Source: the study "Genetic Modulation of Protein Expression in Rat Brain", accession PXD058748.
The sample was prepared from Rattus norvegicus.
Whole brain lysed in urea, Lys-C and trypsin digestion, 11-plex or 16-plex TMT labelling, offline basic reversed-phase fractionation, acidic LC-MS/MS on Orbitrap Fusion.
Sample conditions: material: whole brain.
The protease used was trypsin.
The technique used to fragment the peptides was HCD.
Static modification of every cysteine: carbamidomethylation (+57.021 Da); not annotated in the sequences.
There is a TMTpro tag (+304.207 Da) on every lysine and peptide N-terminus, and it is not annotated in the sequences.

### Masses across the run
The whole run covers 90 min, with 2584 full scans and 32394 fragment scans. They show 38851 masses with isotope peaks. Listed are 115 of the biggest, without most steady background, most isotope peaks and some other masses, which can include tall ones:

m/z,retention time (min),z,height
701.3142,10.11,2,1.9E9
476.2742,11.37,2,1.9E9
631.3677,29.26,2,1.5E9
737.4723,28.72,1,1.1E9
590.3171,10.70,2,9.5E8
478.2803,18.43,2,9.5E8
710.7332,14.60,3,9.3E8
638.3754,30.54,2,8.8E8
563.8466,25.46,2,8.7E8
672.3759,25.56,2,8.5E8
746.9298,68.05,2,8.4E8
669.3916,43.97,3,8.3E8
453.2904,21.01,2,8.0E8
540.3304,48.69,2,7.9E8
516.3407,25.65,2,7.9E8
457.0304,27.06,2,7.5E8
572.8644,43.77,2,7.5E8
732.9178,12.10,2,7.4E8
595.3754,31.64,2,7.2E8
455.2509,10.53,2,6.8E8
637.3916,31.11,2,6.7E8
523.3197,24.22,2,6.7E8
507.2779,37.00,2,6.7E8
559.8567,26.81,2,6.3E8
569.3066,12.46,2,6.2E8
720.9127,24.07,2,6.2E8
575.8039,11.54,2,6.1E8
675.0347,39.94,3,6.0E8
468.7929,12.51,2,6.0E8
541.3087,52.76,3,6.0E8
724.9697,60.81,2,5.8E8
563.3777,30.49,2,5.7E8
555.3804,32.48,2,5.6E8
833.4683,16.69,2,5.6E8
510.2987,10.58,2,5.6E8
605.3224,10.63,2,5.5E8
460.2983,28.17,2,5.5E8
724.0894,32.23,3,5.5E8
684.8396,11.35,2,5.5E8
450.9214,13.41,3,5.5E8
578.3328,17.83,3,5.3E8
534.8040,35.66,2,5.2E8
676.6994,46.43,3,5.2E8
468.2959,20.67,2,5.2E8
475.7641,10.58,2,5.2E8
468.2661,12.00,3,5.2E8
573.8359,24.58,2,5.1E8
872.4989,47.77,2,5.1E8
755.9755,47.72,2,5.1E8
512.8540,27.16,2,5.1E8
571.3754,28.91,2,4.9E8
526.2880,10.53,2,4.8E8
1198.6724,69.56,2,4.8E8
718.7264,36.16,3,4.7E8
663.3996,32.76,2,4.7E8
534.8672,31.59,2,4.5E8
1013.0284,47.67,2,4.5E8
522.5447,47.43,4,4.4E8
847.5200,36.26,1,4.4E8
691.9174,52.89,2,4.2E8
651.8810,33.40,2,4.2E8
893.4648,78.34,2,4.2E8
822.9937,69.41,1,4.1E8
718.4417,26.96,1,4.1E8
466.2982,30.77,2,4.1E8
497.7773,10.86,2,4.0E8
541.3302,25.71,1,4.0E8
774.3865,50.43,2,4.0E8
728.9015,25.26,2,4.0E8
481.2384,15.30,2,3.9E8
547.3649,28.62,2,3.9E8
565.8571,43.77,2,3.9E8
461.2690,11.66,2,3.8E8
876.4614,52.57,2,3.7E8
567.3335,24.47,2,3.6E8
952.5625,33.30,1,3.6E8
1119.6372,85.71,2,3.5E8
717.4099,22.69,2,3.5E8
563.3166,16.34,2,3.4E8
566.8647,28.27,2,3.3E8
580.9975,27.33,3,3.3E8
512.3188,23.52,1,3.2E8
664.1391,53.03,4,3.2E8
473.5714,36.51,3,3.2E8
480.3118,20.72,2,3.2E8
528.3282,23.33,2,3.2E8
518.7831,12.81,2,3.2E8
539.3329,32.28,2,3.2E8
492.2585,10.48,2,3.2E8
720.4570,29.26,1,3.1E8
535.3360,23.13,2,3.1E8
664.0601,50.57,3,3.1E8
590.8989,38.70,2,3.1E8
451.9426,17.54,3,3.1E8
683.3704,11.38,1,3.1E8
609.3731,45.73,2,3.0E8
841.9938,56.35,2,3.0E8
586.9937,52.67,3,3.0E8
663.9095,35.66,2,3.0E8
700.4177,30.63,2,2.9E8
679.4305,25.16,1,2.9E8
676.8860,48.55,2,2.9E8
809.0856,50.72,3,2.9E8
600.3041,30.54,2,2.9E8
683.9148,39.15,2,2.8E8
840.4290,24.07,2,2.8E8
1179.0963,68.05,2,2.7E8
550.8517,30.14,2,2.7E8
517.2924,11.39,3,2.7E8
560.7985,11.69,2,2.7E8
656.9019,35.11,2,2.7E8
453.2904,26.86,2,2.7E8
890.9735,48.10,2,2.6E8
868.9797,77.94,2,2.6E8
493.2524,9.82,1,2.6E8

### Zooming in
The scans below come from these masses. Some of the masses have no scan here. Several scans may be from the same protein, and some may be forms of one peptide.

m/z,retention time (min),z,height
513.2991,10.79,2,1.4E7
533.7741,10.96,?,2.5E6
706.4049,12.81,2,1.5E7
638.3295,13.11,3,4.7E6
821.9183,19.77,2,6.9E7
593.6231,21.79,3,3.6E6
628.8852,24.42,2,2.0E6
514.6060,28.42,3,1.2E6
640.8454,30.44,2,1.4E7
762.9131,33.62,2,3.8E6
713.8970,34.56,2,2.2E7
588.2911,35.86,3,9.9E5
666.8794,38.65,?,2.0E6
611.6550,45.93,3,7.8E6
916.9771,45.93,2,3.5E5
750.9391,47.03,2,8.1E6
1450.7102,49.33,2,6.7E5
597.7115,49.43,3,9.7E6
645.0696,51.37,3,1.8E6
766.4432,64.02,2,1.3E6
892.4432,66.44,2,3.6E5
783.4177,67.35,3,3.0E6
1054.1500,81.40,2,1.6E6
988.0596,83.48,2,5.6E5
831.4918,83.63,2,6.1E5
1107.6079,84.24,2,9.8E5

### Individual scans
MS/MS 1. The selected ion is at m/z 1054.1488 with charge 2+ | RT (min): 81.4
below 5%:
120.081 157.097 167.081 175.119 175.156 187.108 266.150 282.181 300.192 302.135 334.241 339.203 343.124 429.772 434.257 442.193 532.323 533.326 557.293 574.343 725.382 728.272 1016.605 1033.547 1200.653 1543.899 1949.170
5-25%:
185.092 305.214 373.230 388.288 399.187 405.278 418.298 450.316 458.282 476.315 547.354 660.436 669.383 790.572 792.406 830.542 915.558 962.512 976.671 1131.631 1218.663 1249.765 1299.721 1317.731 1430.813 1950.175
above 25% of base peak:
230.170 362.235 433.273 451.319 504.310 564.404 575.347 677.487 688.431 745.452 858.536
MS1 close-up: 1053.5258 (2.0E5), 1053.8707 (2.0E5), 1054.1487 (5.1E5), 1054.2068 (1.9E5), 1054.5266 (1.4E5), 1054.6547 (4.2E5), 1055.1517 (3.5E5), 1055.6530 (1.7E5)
Peptide candidates: {"GAAALGIGTDSVILIK": "99%"}
Assigned peaks: 187.108 (internal-SV), 282.181 (internal-SVI-H2O), 300.192 (internal-SVI), 302.135 (internal-DSV), 305.214 (tag ion), 334.241 (a1), 362.235 (b1), 405.278 (a2), 433.273 (b2), 451.319 (y1), 476.315 (a3), 504.310 (b3), 547.354 (a4), 564.404 (y2), 575.347 (b4), 660.436 (a5), 677.487 (y3), 688.431 (b5), 745.452 (b6), 790.572 (y4), 830.542 (a7), 858.536 (b7), 915.558 (b8), 976.671 (y6), 1016.605 (b9), 1131.631 (b10), 1200.653 (b11-H2O), 1218.663 (b11), 1249.765 (y9), 1299.721 (b12-H2O), 1317.731 (b12), 1430.813 (b13), 1543.899 (b14)

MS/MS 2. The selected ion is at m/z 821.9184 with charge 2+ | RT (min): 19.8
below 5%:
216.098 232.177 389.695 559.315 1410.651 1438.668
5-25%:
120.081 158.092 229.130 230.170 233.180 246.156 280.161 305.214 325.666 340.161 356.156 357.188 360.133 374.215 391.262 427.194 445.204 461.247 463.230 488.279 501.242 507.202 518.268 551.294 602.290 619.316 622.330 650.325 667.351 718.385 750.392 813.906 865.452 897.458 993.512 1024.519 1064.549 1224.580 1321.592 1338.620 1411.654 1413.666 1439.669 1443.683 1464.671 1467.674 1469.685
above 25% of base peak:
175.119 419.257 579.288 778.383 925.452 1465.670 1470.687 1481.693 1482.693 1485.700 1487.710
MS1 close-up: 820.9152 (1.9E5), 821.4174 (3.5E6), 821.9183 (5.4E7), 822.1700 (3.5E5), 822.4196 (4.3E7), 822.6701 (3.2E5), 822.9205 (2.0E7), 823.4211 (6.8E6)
Peptide candidates: {"NCAQFVTGSQAR": "99%"}
Assigned peaks: 120.081 (imm. F), 158.092 (y1-NH3), 175.119 (y1), 216.098 (internal-SQ), 229.130 (y2-NH3), 246.156 (y2), 305.214 (tag ion), 357.188 (y3-NH3), 360.133 (internal-CAQ), 374.215 (y3), 391.262 (a1), 419.257 (b1), 461.247 (y4), 501.242 (y5-NH3), 507.202 (internal-CAQF), 518.268 (y5), 551.294 (a2), 579.288 (b2), 602.290 (y6-NH3), 619.316 (y6), 622.330 (a3), 650.325 (b3), 718.385 (y7), 750.392 (a4), 778.383 (b4), 865.452 (y8), 897.458 (a5), 925.452 (b5), 993.512 (y9), 1024.519 (b6), 1064.549 (y10), 1224.580 (y11)

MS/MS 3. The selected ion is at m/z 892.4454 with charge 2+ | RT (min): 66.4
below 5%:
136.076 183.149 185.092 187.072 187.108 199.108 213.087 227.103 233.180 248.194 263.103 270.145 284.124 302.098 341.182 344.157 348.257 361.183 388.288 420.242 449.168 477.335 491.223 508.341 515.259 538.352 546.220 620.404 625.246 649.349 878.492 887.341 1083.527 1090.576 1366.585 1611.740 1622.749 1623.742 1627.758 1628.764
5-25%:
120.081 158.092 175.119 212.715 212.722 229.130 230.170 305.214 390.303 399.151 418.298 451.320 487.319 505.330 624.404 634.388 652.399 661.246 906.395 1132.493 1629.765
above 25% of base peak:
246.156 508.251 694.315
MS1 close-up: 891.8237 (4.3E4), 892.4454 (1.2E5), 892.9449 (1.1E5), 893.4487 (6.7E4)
Peptide candidates: {"LSFPEPDADFDAR": "99%"}
Assigned peaks: 120.081 (imm. F), 158.092 (y1-NH3), 175.119 (y1), 185.092 (internal-PD-CO), 187.072 (internal-DA), 199.108 (internal-PE-CO), 213.087 (internal-PD), 227.103 (internal-PE), 229.130 (y2-NH3), 246.156 (y2), 263.103 (internal-DF), 284.124 (internal-PDA), 302.098 (internal-DAD), 305.214 (tag ion), 344.157 (y3-NH3), 361.183 (y3), 390.303 (a1), 399.151 (internal-PDAD), 418.298 (b1), 449.168 (internal-DADF), 477.335 (a2), 487.319 (b2-H2O), 491.223 (y4-NH3), 505.330 (b2), 508.251 (y4), 546.220 (internal-PDADF), 624.404 (a3), 625.246 (internal-PEPDAD), 634.388 (b3-H2O), 652.399 (b3), 661.246 (internal-PDADFD), 694.315 (y6), 878.492 (b5), 906.395 (y8), 1090.576 (b7), 1132.493 (y10), 1366.585 (y12)

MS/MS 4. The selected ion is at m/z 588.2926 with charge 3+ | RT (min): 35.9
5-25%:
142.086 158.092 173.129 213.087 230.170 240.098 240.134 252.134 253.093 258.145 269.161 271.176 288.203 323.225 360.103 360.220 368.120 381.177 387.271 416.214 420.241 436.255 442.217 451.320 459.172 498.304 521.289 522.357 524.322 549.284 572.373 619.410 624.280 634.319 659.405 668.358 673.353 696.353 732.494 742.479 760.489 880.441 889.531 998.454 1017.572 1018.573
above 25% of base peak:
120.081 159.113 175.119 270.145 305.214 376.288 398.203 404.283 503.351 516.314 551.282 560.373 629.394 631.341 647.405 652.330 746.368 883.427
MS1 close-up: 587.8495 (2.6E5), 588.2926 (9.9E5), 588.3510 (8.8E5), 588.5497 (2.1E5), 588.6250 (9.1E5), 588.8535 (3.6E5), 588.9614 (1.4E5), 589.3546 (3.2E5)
Peptide candidates: {"MDTIDHDDEVIR": "99%"}
Assigned peaks: 158.092 (y1-NH3), 175.119 (y1), 271.176 (y2-NH3), 288.203 (y2), 305.214 (tag ion), 360.103 (internal-DDE), 368.120 (internal-DHD), 387.271 (y3), 436.255 (b1), 442.217 (y7 2+), 459.172 (internal-DDEV), 498.304 (y4-H2O), 516.314 (y4), 551.282 (b2), 624.280 (b8 2+), 631.341 (y5), 634.319 (b3-H2O), 652.330 (b3), 746.368 (y6), 880.441 (b5), 883.427 (y7), 998.454 (y8)

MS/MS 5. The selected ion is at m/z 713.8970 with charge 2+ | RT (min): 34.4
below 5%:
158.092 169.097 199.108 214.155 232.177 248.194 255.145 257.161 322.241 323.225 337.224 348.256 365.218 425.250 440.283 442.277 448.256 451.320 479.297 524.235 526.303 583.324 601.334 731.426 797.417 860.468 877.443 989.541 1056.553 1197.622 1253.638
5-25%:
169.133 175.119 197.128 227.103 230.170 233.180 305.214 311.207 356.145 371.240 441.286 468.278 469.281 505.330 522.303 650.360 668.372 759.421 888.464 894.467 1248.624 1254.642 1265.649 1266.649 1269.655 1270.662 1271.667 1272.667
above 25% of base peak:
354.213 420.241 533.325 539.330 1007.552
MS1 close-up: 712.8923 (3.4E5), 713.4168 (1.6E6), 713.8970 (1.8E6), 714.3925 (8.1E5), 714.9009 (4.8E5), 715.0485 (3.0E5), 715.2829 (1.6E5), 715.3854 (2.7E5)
Peptide candidates: {"DLPEEPAPVR": "99%"}
Assigned peaks: 158.092 (y1-NH3), 169.097 (internal-PA), 169.133 (internal-PV-CO), 175.119 (y1), 197.128 (internal-PV), 199.108 (internal-PE-CO), 227.103 (internal-PE), 257.161 (y2-NH3), 305.214 (tag ion), 354.213 (y3-NH3), 356.145 (internal-PEE), 365.218 (internal-PAPV), 371.240 (y3), 420.241 (b1), 425.250 (y4-NH3), 442.277 (y4), 505.330 (a2), 522.303 (y5-NH3), 524.235 (internal-PEEPA), 533.325 (b2), 539.330 (y5), 650.360 (y6-H2O), 668.372 (y6), 731.426 (a4), 759.421 (b4), 797.417 (y7), 860.468 (a5), 877.443 (y8-NH3), 888.464 (b5), 894.467 (y8), 989.541 (y9-H2O), 1007.552 (y9), 1056.553 (b7)

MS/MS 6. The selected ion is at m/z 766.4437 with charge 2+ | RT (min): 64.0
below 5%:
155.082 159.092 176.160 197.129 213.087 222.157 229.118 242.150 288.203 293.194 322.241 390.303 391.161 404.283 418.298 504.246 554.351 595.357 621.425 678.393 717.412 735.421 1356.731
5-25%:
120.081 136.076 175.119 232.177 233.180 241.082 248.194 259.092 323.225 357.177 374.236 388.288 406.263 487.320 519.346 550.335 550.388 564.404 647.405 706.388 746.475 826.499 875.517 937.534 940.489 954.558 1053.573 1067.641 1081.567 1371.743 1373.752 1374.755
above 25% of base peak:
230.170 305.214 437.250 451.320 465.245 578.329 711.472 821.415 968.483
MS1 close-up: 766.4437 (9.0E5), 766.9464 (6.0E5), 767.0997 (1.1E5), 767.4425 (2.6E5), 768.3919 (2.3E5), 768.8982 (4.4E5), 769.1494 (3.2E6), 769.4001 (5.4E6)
Peptide candidates: {"CIQDFLK": "99%"}
Assigned peaks: 120.081 (imm. F), 242.150 (internal-IQ), 305.214 (tag ion), 357.177 (internal-IQD), 391.161 (internal-QDF), 437.250 (a1), 451.320 (y1), 465.245 (b1), 504.246 (internal-IQDF), 550.335 (a2), 564.404 (y2), 578.329 (b2), 678.393 (a3), 706.388 (b3), 711.472 (y3), 821.415 (b4), 826.499 (y4), 937.534 (y5-NH3), 940.489 (a5), 954.558 (y5), 968.483 (b5), 1053.573 (a6), 1067.641 (y6), 1081.567 (b6)

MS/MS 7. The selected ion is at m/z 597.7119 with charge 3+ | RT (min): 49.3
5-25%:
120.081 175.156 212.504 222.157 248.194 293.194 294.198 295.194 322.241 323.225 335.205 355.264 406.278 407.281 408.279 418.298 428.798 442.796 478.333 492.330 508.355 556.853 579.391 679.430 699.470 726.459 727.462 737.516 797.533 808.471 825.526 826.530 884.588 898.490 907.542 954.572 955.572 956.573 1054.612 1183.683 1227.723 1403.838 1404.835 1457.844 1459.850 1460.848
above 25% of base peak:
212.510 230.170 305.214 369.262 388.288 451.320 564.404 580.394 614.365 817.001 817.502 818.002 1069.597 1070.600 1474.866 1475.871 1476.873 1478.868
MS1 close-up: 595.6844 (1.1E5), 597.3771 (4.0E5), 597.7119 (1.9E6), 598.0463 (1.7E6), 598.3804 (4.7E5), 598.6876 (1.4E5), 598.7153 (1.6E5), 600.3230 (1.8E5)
Peptide candidates: {"KFVEDLK": "99%"}
Assigned peaks: 120.081 (imm. F), 305.214 (tag ion), 369.262 (b1 2+), 442.796 (b2 2+), 451.320 (y1), 492.330 (b3 2+), 556.853 (b4 2+), 564.404 (y2), 614.365 (b5 2+), 679.430 (y3), 737.516 (b1), 808.471 (y4), 884.588 (b2), 907.542 (y5), 1054.612 (y6), 1227.723 (b5)

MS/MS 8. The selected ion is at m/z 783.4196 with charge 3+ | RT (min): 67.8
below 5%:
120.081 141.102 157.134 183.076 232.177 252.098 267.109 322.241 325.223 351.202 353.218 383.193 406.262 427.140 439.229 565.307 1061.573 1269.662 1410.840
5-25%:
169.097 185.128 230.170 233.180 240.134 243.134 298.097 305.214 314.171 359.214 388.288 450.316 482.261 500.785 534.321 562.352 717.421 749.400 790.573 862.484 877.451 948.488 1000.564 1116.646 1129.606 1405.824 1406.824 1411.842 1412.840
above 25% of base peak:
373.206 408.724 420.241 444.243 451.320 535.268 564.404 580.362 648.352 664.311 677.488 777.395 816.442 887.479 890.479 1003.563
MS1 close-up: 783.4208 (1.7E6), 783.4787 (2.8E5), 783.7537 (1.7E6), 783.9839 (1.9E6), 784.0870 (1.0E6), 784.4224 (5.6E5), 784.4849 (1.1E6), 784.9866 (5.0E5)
Peptide candidates: {"DDLPAALEASIACHEK": "99%"}
Assigned peaks: 141.102 (internal-PA-CO), 157.134 (internal-AL-CO), 169.097 (internal-PA), 185.128 (internal-AL), 240.134 (internal-PAA), 243.134 (internal-LE), 267.109 (internal-HE), 298.097 (internal-CH), 305.214 (tag ion), 314.171 (internal-ALE), 353.218 (internal-LPAA), 359.214 (y3 2+), 420.241 (b1), 427.140 (internal-CHE), 439.229 (y4 2+), 451.320 (y1), 482.261 (internal-PAALE), 535.268 (b2), 562.352 (y2-H2O), 580.362 (y2), 648.352 (b3), 717.421 (y3), 816.442 (b5), 877.451 (y4), 887.479 (b6), 948.488 (y5), 1000.564 (b7), 1061.573 (y6), 1129.606 (b8), 1269.662 (b10-H2O)

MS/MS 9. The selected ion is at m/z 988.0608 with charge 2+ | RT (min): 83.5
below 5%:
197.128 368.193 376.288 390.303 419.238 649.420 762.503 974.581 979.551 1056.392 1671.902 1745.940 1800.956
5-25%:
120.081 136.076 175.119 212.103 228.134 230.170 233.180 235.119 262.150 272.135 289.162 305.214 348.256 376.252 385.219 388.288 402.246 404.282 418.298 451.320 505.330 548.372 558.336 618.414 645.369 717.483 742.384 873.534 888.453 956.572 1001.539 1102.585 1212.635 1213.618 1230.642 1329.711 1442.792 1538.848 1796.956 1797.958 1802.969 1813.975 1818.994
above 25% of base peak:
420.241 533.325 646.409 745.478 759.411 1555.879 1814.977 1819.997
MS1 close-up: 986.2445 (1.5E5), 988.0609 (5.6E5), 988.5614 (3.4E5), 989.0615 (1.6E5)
Peptide candidates: {"DLLVQTLENSGVLNR": "99%"}
Assigned peaks: 175.119 (y1), 228.134 (internal-VQ), 272.135 (y2-NH3), 289.162 (y2), 305.214 (tag ion), 385.219 (y3-NH3), 402.246 (y3), 420.241 (b1), 505.330 (a2), 533.325 (b2), 558.336 (y5), 618.414 (a3), 645.369 (y6), 646.409 (b3), 717.483 (a4), 742.384 (y7-NH3), 745.478 (b4), 759.411 (y7), 873.534 (b5), 888.453 (y8), 956.572 (b6-H2O), 974.581 (b6), 979.551 (p-NH3 2+), 1001.539 (y9), 1102.585 (y10), 1212.635 (y11-H2O), 1213.618 (y11-NH3), 1230.642 (y11), 1329.711 (y12), 1442.792 (y13), 1538.848 (y14-NH3), 1555.879 (y14)

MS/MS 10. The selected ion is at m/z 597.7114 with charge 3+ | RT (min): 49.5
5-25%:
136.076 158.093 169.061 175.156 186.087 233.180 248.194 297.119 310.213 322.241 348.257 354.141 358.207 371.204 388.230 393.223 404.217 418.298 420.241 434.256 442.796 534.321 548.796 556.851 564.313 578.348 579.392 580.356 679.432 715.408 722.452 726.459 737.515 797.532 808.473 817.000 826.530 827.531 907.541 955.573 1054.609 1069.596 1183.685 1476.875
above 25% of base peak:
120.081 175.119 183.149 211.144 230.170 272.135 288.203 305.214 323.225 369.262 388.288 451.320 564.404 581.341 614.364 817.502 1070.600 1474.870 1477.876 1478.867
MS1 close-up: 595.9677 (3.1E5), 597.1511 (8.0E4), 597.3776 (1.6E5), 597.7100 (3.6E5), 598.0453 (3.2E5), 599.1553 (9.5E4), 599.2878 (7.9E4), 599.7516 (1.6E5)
Same precursor as scan 7 and at about the same time. The peaks in common include that scan's b4 2+, b5 2+, y1, y2, y3, y4, y5 and y6.
Peptide candidates: {"KFVEDLK": "95%"}
Assigned peaks: 120.081 (imm. F), 305.214 (tag ion), 369.262 (b1 2+), 442.796 (b2 2+), 451.320 (y1), 556.851 (b4 2+), 564.404 (y2), 614.364 (b5 2+), 679.432 (y3), 737.515 (b1), 808.473 (y4), 907.541 (y5), 1054.609 (y6)

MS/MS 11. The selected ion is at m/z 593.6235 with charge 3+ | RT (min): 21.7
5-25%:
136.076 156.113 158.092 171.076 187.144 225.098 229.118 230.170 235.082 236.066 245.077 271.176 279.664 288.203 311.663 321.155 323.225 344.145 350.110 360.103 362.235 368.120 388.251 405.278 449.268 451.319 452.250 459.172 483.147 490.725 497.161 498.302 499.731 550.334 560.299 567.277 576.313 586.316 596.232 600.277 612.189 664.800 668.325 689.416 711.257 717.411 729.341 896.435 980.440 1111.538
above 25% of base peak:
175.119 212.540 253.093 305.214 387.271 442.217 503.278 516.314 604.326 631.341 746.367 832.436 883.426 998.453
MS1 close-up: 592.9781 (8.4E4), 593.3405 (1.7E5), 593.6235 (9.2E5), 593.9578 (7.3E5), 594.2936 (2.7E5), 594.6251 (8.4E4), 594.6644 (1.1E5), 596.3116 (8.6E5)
Against scan 4, this peptide measures about 15.99 Da heavier. Recurring here: that scan's y2, y3, y4, y5, y6, y7, y7 2+ and y8. Shifted by that mass: scan 4's b1 to 452.250, b2 to 567.277, b3 to 668.325, b5 to 896.435.
Peptide candidates: {"M[Oxidation]DTIDHDDEVIR": "99%"}
Assigned peaks: 158.092 (y1-NH3), 175.119 (y1), 225.098 (internal-DH-CO), 229.118 (internal-ID), 245.077 (internal-DE), 253.093 (internal-DH), 271.176 (y2-NH3), 288.203 (y2), 305.214 (tag ion), 344.145 (internal-DEV), 360.103 (internal-DDE), 368.120 (internal-DHD), 387.271 (y3), 442.217 (y7 2+), 452.250 (b1), 459.172 (internal-DDEV), 483.147 (internal-DHDD), 490.725 (y8-H2O 2+), 497.161 (internal-HDDE), 498.302 (y4-H2O), 499.731 (y8 2+), 503.278 (b2-CH4SO), 516.314 (y4), 567.277 (b2), 604.326 (b3-CH4SO), 631.341 (y5), 668.325 (b3), 717.411 (b4-CH4SO), 729.341 (y6-NH3), 746.367 (y6), 832.436 (b5-CH4SO), 883.426 (y7), 896.435 (b5), 980.440 (y8-H2O), 998.453 (y8), 1111.538 (y9)

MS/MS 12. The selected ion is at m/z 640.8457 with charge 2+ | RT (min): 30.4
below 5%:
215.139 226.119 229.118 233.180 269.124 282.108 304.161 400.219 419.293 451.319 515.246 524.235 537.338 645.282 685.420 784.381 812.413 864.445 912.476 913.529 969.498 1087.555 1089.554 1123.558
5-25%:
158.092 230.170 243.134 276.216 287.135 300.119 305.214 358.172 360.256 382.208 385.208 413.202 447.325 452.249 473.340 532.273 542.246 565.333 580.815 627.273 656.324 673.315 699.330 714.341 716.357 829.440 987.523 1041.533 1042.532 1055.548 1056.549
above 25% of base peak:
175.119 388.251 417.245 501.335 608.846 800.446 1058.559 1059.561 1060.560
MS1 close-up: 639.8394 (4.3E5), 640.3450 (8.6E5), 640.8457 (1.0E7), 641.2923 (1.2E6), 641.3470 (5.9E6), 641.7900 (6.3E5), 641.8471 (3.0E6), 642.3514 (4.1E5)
Peptide candidates: {"M[Oxidation]IPSDLER": "99%"}
Assigned peaks: 158.092 (y1-NH3), 175.119 (y1), 282.108 (internal-PSD-H2O), 287.135 (y2-NH3), 300.119 (internal-PSD), 304.161 (y2), 305.214 (tag ion), 400.219 (y3-NH3), 413.202 (internal-IPSD), 417.245 (y3), 452.249 (b1), 501.335 (b2-CH4SO), 515.246 (y4-NH3), 532.273 (y4), 537.338 (a2), 542.246 (internal-PSDLE), 565.333 (b2), 608.846 (p-CH4SO 2+), 685.420 (b4-CH4SO), 699.330 (y6-NH3), 716.357 (y6), 800.446 (b5-CH4SO), 812.413 (y7-NH3), 829.440 (y7), 864.445 (b5), 913.529 (b6-CH4SO)

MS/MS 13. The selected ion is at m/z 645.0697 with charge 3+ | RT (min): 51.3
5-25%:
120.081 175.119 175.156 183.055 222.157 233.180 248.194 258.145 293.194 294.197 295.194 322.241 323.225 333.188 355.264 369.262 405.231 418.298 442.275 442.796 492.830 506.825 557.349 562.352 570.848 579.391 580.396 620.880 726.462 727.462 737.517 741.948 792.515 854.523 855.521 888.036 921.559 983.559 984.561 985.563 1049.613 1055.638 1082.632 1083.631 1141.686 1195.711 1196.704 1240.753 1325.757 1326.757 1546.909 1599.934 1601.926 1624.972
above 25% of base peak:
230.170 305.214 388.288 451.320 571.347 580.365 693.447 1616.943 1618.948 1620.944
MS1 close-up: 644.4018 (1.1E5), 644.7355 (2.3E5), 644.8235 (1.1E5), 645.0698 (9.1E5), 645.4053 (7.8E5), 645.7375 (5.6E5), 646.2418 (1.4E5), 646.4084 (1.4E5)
Peptide candidates: {"KFQEVLEK": "99%"}
Assigned peaks: 120.081 (imm. F), 305.214 (tag ion), 369.262 (b1 2+), 442.796 (b2 2+), 451.320 (y1), 506.825 (b3 2+), 562.352 (y2-H2O), 571.347 (b4 2+), 580.365 (y2), 620.880 (b5 2+), 693.447 (y3), 737.517 (b1), 741.948 (b7 2+), 792.515 (y4), 921.559 (y5), 1049.613 (y6), 1141.686 (b4), 1240.753 (b5)

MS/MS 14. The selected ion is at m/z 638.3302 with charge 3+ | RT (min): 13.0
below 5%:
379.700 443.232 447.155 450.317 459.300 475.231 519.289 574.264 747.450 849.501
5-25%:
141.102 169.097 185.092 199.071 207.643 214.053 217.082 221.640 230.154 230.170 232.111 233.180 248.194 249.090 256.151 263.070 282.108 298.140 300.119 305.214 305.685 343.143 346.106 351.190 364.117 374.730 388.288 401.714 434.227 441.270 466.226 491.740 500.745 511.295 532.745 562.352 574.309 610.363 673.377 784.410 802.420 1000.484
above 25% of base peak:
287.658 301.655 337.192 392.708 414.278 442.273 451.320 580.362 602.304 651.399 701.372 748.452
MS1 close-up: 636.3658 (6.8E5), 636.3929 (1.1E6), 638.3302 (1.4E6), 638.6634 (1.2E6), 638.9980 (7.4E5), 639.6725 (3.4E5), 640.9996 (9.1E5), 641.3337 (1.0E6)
Peptide candidates: {"HCVTM[Oxidation]DTPAEK": "99%"}
Assigned peaks: 141.102 (internal-PA-CO), 169.097 (internal-PA), 199.071 (internal-DT-H2O), 217.082 (internal-DT), 221.640 (b1 2+), 249.090 (internal-TM[Oxidation]), 263.070 (internal-M[Oxidation]D), 298.140 (internal-PAE), 301.655 (b2 2+), 305.214 (tag ion), 346.106 (internal-TM[Oxidation]D-H2O), 351.190 (b3 2+), 364.117 (internal-TM[Oxidation]D), 374.730 (y4 2+), 392.708 (b4-H2O 2+), 401.714 (b4 2+), 414.278 (a1), 442.273 (b1), 451.320 (y1), 466.226 (b5-H2O 2+), 475.231 (b5 2+), 532.745 (b6 2+), 562.352 (y2-H2O), 574.264 (b7-H2O 2+), 574.309 (a2), 580.362 (y2), 602.304 (b2), 651.399 (y3), 673.377 (a3), 701.372 (b3), 748.452 (y4), 784.410 (b4-H2O), 802.420 (b4), 849.501 (y5), 1000.484 (b6-CH4SO)

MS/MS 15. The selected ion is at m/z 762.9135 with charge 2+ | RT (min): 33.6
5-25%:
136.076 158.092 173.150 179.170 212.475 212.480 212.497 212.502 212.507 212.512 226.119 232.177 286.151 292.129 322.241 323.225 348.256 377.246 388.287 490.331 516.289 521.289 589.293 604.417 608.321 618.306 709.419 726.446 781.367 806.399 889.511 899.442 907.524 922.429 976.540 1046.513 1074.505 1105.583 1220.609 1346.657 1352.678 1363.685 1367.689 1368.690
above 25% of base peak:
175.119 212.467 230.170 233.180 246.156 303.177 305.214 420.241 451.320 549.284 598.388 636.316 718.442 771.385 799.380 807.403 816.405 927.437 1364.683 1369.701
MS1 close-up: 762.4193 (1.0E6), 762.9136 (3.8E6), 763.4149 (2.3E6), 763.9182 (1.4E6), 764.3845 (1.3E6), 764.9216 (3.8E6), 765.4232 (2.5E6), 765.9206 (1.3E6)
Peptide candidates: {"DESYQFK": "99%"}
Assigned peaks: 136.076 (imm. Y), 292.129 (internal-YQ), 305.214 (tag ion), 420.241 (b1), 451.320 (y1), 521.289 (a2), 549.284 (b2), 598.388 (y2), 608.321 (a3), 618.306 (b3-H2O), 636.316 (b3), 709.419 (y3-NH3), 726.446 (y3), 771.385 (a4), 781.367 (b4-H2O), 799.380 (b4), 889.511 (y4), 899.442 (a5), 927.437 (b5), 976.540 (y5), 1046.513 (a6), 1074.505 (b6), 1105.583 (y6)

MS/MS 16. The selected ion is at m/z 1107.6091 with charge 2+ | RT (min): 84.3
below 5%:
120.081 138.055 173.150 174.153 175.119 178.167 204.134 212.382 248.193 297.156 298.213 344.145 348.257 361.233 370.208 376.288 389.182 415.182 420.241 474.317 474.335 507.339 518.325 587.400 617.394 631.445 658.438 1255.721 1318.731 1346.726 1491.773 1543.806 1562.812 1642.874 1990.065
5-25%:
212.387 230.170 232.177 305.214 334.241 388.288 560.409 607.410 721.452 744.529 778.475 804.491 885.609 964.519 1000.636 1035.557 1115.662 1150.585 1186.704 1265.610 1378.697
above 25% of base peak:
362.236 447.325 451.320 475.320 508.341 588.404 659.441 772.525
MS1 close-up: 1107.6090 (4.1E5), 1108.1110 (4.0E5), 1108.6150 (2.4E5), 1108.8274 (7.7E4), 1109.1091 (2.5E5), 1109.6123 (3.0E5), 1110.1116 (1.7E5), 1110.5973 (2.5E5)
Peptide candidates: {"GIIAILDDACM[Oxidation]NVGK": "99%"}
Assigned peaks: 298.213 (internal-IIA), 305.214 (tag ion), 334.241 (a1), 344.145 (internal-LDD), 362.236 (b1), 415.182 (internal-LDDA), 447.325 (a2), 451.320 (y1), 475.320 (b2), 508.341 (y2), 560.409 (a3), 588.404 (b3), 607.410 (y3), 631.445 (a4), 659.441 (b4), 721.452 (y4), 744.529 (a5), 772.525 (b5), 804.491 (y5-CH4SO), 885.609 (b6), 964.519 (y6-CH4SO), 1000.636 (b7), 1035.557 (y7-CH4SO), 1115.662 (b8), 1150.585 (y8-CH4SO), 1186.704 (b9), 1265.610 (y9-CH4SO), 1318.731 (a10), 1346.726 (b10), 1378.697 (y10-CH4SO), 1491.773 (y11-CH4SO), 1543.806 (b12-CH4SO), 1562.812 (y12-CH4SO), 1642.874 (b13-CH4SO)

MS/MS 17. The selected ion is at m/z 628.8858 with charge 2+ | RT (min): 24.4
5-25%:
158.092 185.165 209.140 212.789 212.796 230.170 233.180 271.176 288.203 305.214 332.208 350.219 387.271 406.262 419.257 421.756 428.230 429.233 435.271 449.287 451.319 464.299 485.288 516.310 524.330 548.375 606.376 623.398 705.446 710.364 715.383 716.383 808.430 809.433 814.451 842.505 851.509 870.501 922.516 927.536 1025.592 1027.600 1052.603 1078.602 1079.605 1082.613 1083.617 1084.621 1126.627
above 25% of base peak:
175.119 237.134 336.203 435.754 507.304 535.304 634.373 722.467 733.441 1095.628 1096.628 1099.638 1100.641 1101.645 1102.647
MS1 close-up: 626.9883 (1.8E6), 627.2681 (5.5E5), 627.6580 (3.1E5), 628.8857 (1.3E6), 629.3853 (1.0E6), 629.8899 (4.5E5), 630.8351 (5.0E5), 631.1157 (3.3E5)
Peptide candidates: {"TEVVHVIR": "99%"}
Assigned peaks: 158.092 (y1-NH3), 175.119 (y1), 271.176 (y2-NH3), 288.203 (y2), 305.214 (tag ion), 336.203 (internal-VVH), 350.219 (internal-HVI), 387.271 (y3), 406.262 (b1), 435.271 (internal-VVHV), 435.754 (b5 2+), 449.287 (internal-VHVI), 485.288 (b6 2+), 524.330 (y4), 535.304 (b2), 606.376 (a3), 623.398 (y5), 634.373 (b3), 705.446 (y6-NH3), 722.467 (y6), 733.441 (b4), 842.505 (a5), 851.509 (y7), 870.501 (b5)

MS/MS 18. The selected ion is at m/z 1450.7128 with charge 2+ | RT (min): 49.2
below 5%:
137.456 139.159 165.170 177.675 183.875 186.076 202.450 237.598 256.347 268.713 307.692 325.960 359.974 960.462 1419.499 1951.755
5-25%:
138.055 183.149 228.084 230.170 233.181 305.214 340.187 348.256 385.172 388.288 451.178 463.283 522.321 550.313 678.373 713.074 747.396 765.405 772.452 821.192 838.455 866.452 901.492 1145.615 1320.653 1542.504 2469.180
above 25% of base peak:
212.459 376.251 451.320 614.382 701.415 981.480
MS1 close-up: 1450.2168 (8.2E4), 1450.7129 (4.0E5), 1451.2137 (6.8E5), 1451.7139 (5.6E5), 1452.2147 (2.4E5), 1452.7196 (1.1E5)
Peptide candidates: {"ASSQSTDPLEAM[Oxidation]AM[Oxidation]GSVEASYK": "99%"}
Assigned peaks: 305.214 (tag ion), 340.187 (internal-PLE), 348.256 (a1), 376.251 (b1), 451.178 (internal-EASY), 451.320 (y1), 463.283 (b2), 522.321 (a3), 550.313 (b3), 614.382 (y2), 678.373 (b4), 701.415 (y3), 747.396 (b5-H2O), 765.405 (b5), 772.452 (y4), 838.455 (a6), 866.452 (b6), 901.492 (y5), 981.480 (b7), 1320.653 (b10)

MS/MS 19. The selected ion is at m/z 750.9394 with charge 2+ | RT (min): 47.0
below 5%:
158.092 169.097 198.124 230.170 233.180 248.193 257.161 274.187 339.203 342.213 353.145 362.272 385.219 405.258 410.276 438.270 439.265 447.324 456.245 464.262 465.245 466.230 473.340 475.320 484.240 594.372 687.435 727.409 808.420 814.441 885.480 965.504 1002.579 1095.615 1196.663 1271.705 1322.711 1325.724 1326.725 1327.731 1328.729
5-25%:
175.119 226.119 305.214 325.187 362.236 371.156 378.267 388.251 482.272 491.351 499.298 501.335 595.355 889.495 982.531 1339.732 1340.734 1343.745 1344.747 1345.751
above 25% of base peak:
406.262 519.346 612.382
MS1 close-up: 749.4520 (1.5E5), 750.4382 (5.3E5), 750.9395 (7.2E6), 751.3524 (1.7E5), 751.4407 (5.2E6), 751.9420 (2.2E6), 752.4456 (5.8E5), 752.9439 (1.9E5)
Peptide candidates: {"TIPASDLPQVR": "99%"}
Assigned peaks: 158.092 (y1-NH3), 169.097 (internal-PA), 175.119 (y1), 198.124 (internal-PQ-CO), 226.119 (internal-PQ), 257.161 (y2-NH3), 274.187 (y2), 305.214 (tag ion), 325.187 (internal-PQV), 339.203 (internal-LPQ), 371.156 (internal-PASD), 378.267 (a1), 385.219 (y3-NH3), 406.262 (b1), 438.270 (internal-LPQV), 482.272 (y4-NH3), 484.240 (internal-PASDL), 491.351 (a2), 499.298 (y4), 501.335 (b2-H2O), 519.346 (b2), 595.355 (y5-NH3), 612.382 (y5), 687.435 (b4), 727.409 (y6), 814.441 (y7), 885.480 (y8), 889.495 (b6), 965.504 (y9-NH3), 982.531 (y9), 1002.579 (b7), 1095.615 (y10)

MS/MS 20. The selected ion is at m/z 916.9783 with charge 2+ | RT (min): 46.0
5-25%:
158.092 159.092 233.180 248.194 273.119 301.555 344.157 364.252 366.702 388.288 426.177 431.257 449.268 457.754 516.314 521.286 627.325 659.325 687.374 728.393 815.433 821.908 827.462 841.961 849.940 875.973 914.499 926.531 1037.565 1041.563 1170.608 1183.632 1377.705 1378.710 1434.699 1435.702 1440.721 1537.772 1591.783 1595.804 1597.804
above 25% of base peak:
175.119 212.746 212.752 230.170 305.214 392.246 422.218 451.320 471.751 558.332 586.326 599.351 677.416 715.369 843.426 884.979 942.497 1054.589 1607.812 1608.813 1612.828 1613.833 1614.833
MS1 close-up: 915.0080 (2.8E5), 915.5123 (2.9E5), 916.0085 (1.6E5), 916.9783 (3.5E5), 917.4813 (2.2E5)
Peptide candidates: {"SGHEQVVEM[Oxidation]LLDR": "99%"}
Assigned peaks: 158.092 (y1-NH3), 175.119 (y1), 273.119 (y2-NH3), 305.214 (tag ion), 364.252 (a1), 392.246 (b1), 431.257 (b2-H2O), 449.268 (b2), 471.751 (b6 2+), 516.314 (y4), 521.286 (b7 2+), 558.332 (a3), 586.326 (b3), 599.351 (y5-CH4SO), 659.325 (b9 2+), 687.374 (a4), 715.369 (b4), 728.393 (y6-CH4SO), 815.433 (a5), 827.462 (y7-CH4SO), 843.426 (b5), 884.979 (p-CH4SO 2+), 914.499 (a6), 926.531 (y8-CH4SO), 942.497 (b6), 1041.563 (b7), 1054.589 (y9-CH4SO), 1170.608 (b8), 1183.632 (y10-CH4SO), 1377.705 (y12-CH4SO), 1378.710 (y12-CH4SO isotope)

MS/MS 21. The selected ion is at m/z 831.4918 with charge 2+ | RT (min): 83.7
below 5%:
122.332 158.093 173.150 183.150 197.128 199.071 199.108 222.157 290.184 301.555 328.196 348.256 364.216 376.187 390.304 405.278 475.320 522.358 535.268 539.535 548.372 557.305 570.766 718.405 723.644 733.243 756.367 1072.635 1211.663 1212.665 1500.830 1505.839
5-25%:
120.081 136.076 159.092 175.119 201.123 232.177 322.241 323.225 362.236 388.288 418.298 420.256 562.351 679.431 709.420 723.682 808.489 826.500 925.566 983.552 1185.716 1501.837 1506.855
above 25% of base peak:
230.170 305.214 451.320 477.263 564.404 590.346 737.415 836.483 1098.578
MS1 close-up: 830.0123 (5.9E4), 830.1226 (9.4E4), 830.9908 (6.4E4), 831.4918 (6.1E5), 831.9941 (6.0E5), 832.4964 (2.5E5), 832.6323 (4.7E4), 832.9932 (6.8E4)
Peptide candidates: {"GDLFVFDLK": "99%"}
Assigned peaks: 120.081 (imm. F), 305.214 (tag ion), 362.236 (b1), 376.187 (internal-DLF), 451.320 (y1), 477.263 (b2), 562.351 (a3), 564.404 (y2), 590.346 (b3), 679.431 (y3), 709.420 (a4), 737.415 (b4), 808.489 (y4-H2O), 826.500 (y4), 836.483 (b5), 925.566 (y5), 983.552 (b6), 1072.635 (y6), 1098.578 (b7), 1185.716 (y7), 1211.663 (b8), 1212.665 (b8 isotope)

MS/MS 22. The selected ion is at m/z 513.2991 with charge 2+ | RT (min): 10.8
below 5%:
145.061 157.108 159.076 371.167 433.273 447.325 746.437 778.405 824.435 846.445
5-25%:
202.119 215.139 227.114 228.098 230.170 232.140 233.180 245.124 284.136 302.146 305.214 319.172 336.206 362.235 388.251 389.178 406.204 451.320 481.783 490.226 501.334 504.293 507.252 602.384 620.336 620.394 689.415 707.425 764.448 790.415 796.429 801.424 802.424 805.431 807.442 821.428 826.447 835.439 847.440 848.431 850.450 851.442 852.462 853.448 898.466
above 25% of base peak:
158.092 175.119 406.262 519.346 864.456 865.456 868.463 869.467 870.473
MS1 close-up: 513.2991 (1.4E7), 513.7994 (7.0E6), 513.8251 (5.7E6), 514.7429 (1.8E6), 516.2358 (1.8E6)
Peptide candidates: {"TLTSGSR": "99%"}
Assigned peaks: 157.108 (y1-H2O), 158.092 (y1-NH3), 175.119 (y1), 245.124 (y2-NH3), 302.146 (y3-NH3), 305.214 (tag ion), 319.172 (y3), 389.178 (y4-NH3), 406.204 (y4), 406.262 (b1), 490.226 (y5-NH3), 501.334 (b2-H2O), 504.293 (p-H2O 2+), 507.252 (y5), 519.346 (b2), 602.384 (b3-H2O), 620.336 (y6), 620.394 (b3), 689.415 (b4-H2O), 707.425 (b4), 746.437 (b5-H2O), 764.448 (b5)

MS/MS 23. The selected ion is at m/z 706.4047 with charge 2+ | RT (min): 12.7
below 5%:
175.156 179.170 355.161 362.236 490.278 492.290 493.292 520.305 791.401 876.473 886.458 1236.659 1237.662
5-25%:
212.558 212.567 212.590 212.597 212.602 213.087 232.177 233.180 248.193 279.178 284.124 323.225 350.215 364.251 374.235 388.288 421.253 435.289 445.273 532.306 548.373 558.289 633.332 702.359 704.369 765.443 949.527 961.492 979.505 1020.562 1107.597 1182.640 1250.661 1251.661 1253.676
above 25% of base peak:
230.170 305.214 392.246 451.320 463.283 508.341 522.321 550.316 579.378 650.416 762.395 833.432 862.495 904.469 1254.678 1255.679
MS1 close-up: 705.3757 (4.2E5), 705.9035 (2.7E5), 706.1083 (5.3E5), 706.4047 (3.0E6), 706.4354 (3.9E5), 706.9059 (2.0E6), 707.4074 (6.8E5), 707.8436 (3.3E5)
Peptide candidates: {"SASPDAAGK": "99%"}
Assigned peaks: 213.087 (internal-PD), 284.124 (internal-PDA), 305.214 (tag ion), 355.161 (internal-PDAA), 364.251 (a1), 392.246 (b1), 435.289 (a2), 445.273 (b2-H2O), 451.320 (y1), 463.283 (b2), 508.341 (y2), 522.321 (a3), 532.306 (b3-H2O), 550.316 (b3), 579.378 (y3), 650.416 (y4), 762.395 (b5), 765.443 (y5), 833.432 (b6), 862.495 (y6), 876.473 (a7), 886.458 (b7-H2O), 904.469 (b7), 949.527 (y7), 961.492 (b8), 1020.562 (y8)

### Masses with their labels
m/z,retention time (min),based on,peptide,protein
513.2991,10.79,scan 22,TLTSGSR,Kctd16
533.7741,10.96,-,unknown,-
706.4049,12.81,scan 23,SASPDAAGK,Ank3
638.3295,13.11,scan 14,HCVTM[Oxidation]DTPAEK,Lrpprc
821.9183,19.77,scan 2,NCAQFVTGSQAR,Atp5pd
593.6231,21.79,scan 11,M[Oxidation]DTIDHDDEVIR,Usp9x
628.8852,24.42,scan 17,TEVVHVIR,Ank3
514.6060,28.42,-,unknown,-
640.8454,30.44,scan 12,M[Oxidation]IPSDLER,Gad2
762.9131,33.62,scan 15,DESYQFK,Rogdi
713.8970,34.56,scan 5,DLPEEPAPVR,Lrpprc
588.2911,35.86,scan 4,MDTIDHDDEVIR,Usp9x
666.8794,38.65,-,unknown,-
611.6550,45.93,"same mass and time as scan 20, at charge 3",SGHEQVVEM[Oxidation]LLDR,Ank3
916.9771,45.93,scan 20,SGHEQVVEM[Oxidation]LLDR,Ank3
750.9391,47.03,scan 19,TIPASDLPQVR,Myo1d
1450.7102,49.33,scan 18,ASSQSTDPLEAM[Oxidation]AM[Oxidation]GSVEASYK,Pkm
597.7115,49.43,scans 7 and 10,KFVEDLK,Iqsec3 (or a close relative)
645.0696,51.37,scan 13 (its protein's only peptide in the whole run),KFQEVLEK,Tcp11l1 (rests on one peptide)
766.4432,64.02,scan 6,CIQDFLK,Kctd16
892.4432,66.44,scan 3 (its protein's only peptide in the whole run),LSFPEPDADFDAR,Emilin2 (rests on one peptide)
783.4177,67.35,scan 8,DDLPAALEASIACHEK,Lrpprc
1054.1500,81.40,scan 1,GAAALGIGTDSVILIK,Gad2
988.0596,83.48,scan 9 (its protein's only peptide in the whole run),DLLVQTLENSGVLNR,Cep43 (rests on one peptide)
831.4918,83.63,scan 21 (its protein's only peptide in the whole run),GDLFVFDLK,Manba (rests on one peptide)
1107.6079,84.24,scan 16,GIIAILDDACM[Oxidation]NVGK,Myo1d

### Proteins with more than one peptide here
- Scans 1 and 12: 2 peptides of Glutamate decarboxylase 2 (Gad2, Q05683). These scans cover residues 288-303 and 310-317 of its 585 residues.
- Scans 5, 8 and 14: 3 peptides of Leucine-rich PPR motif-containing protein, mitochondrial (Lrpprc, Q5SGE0). These scans cover residues 67-76, 378-388 and 835-850 of its 1392 residues.
- Scans 6 and 22: 2 peptides of Potassium channel tetramerization domain containing 16 (Kctd16, A0ABK0M5I7). These scans cover residues 367-373 and 397-403 of its 427 residues.
- Scans 16 and 19: 2 peptides of Unconventional myosin-Id (Myo1d, Q63357). These scans cover residues 451-465 and 791-801 of its 1006 residues.
- Scans 17, 20 and 23: 3 peptides of Ankyrin-3 (Ank3, O70511). These scans cover residues 319-331, 596-604 and 2158-2165 of its 2622 residues.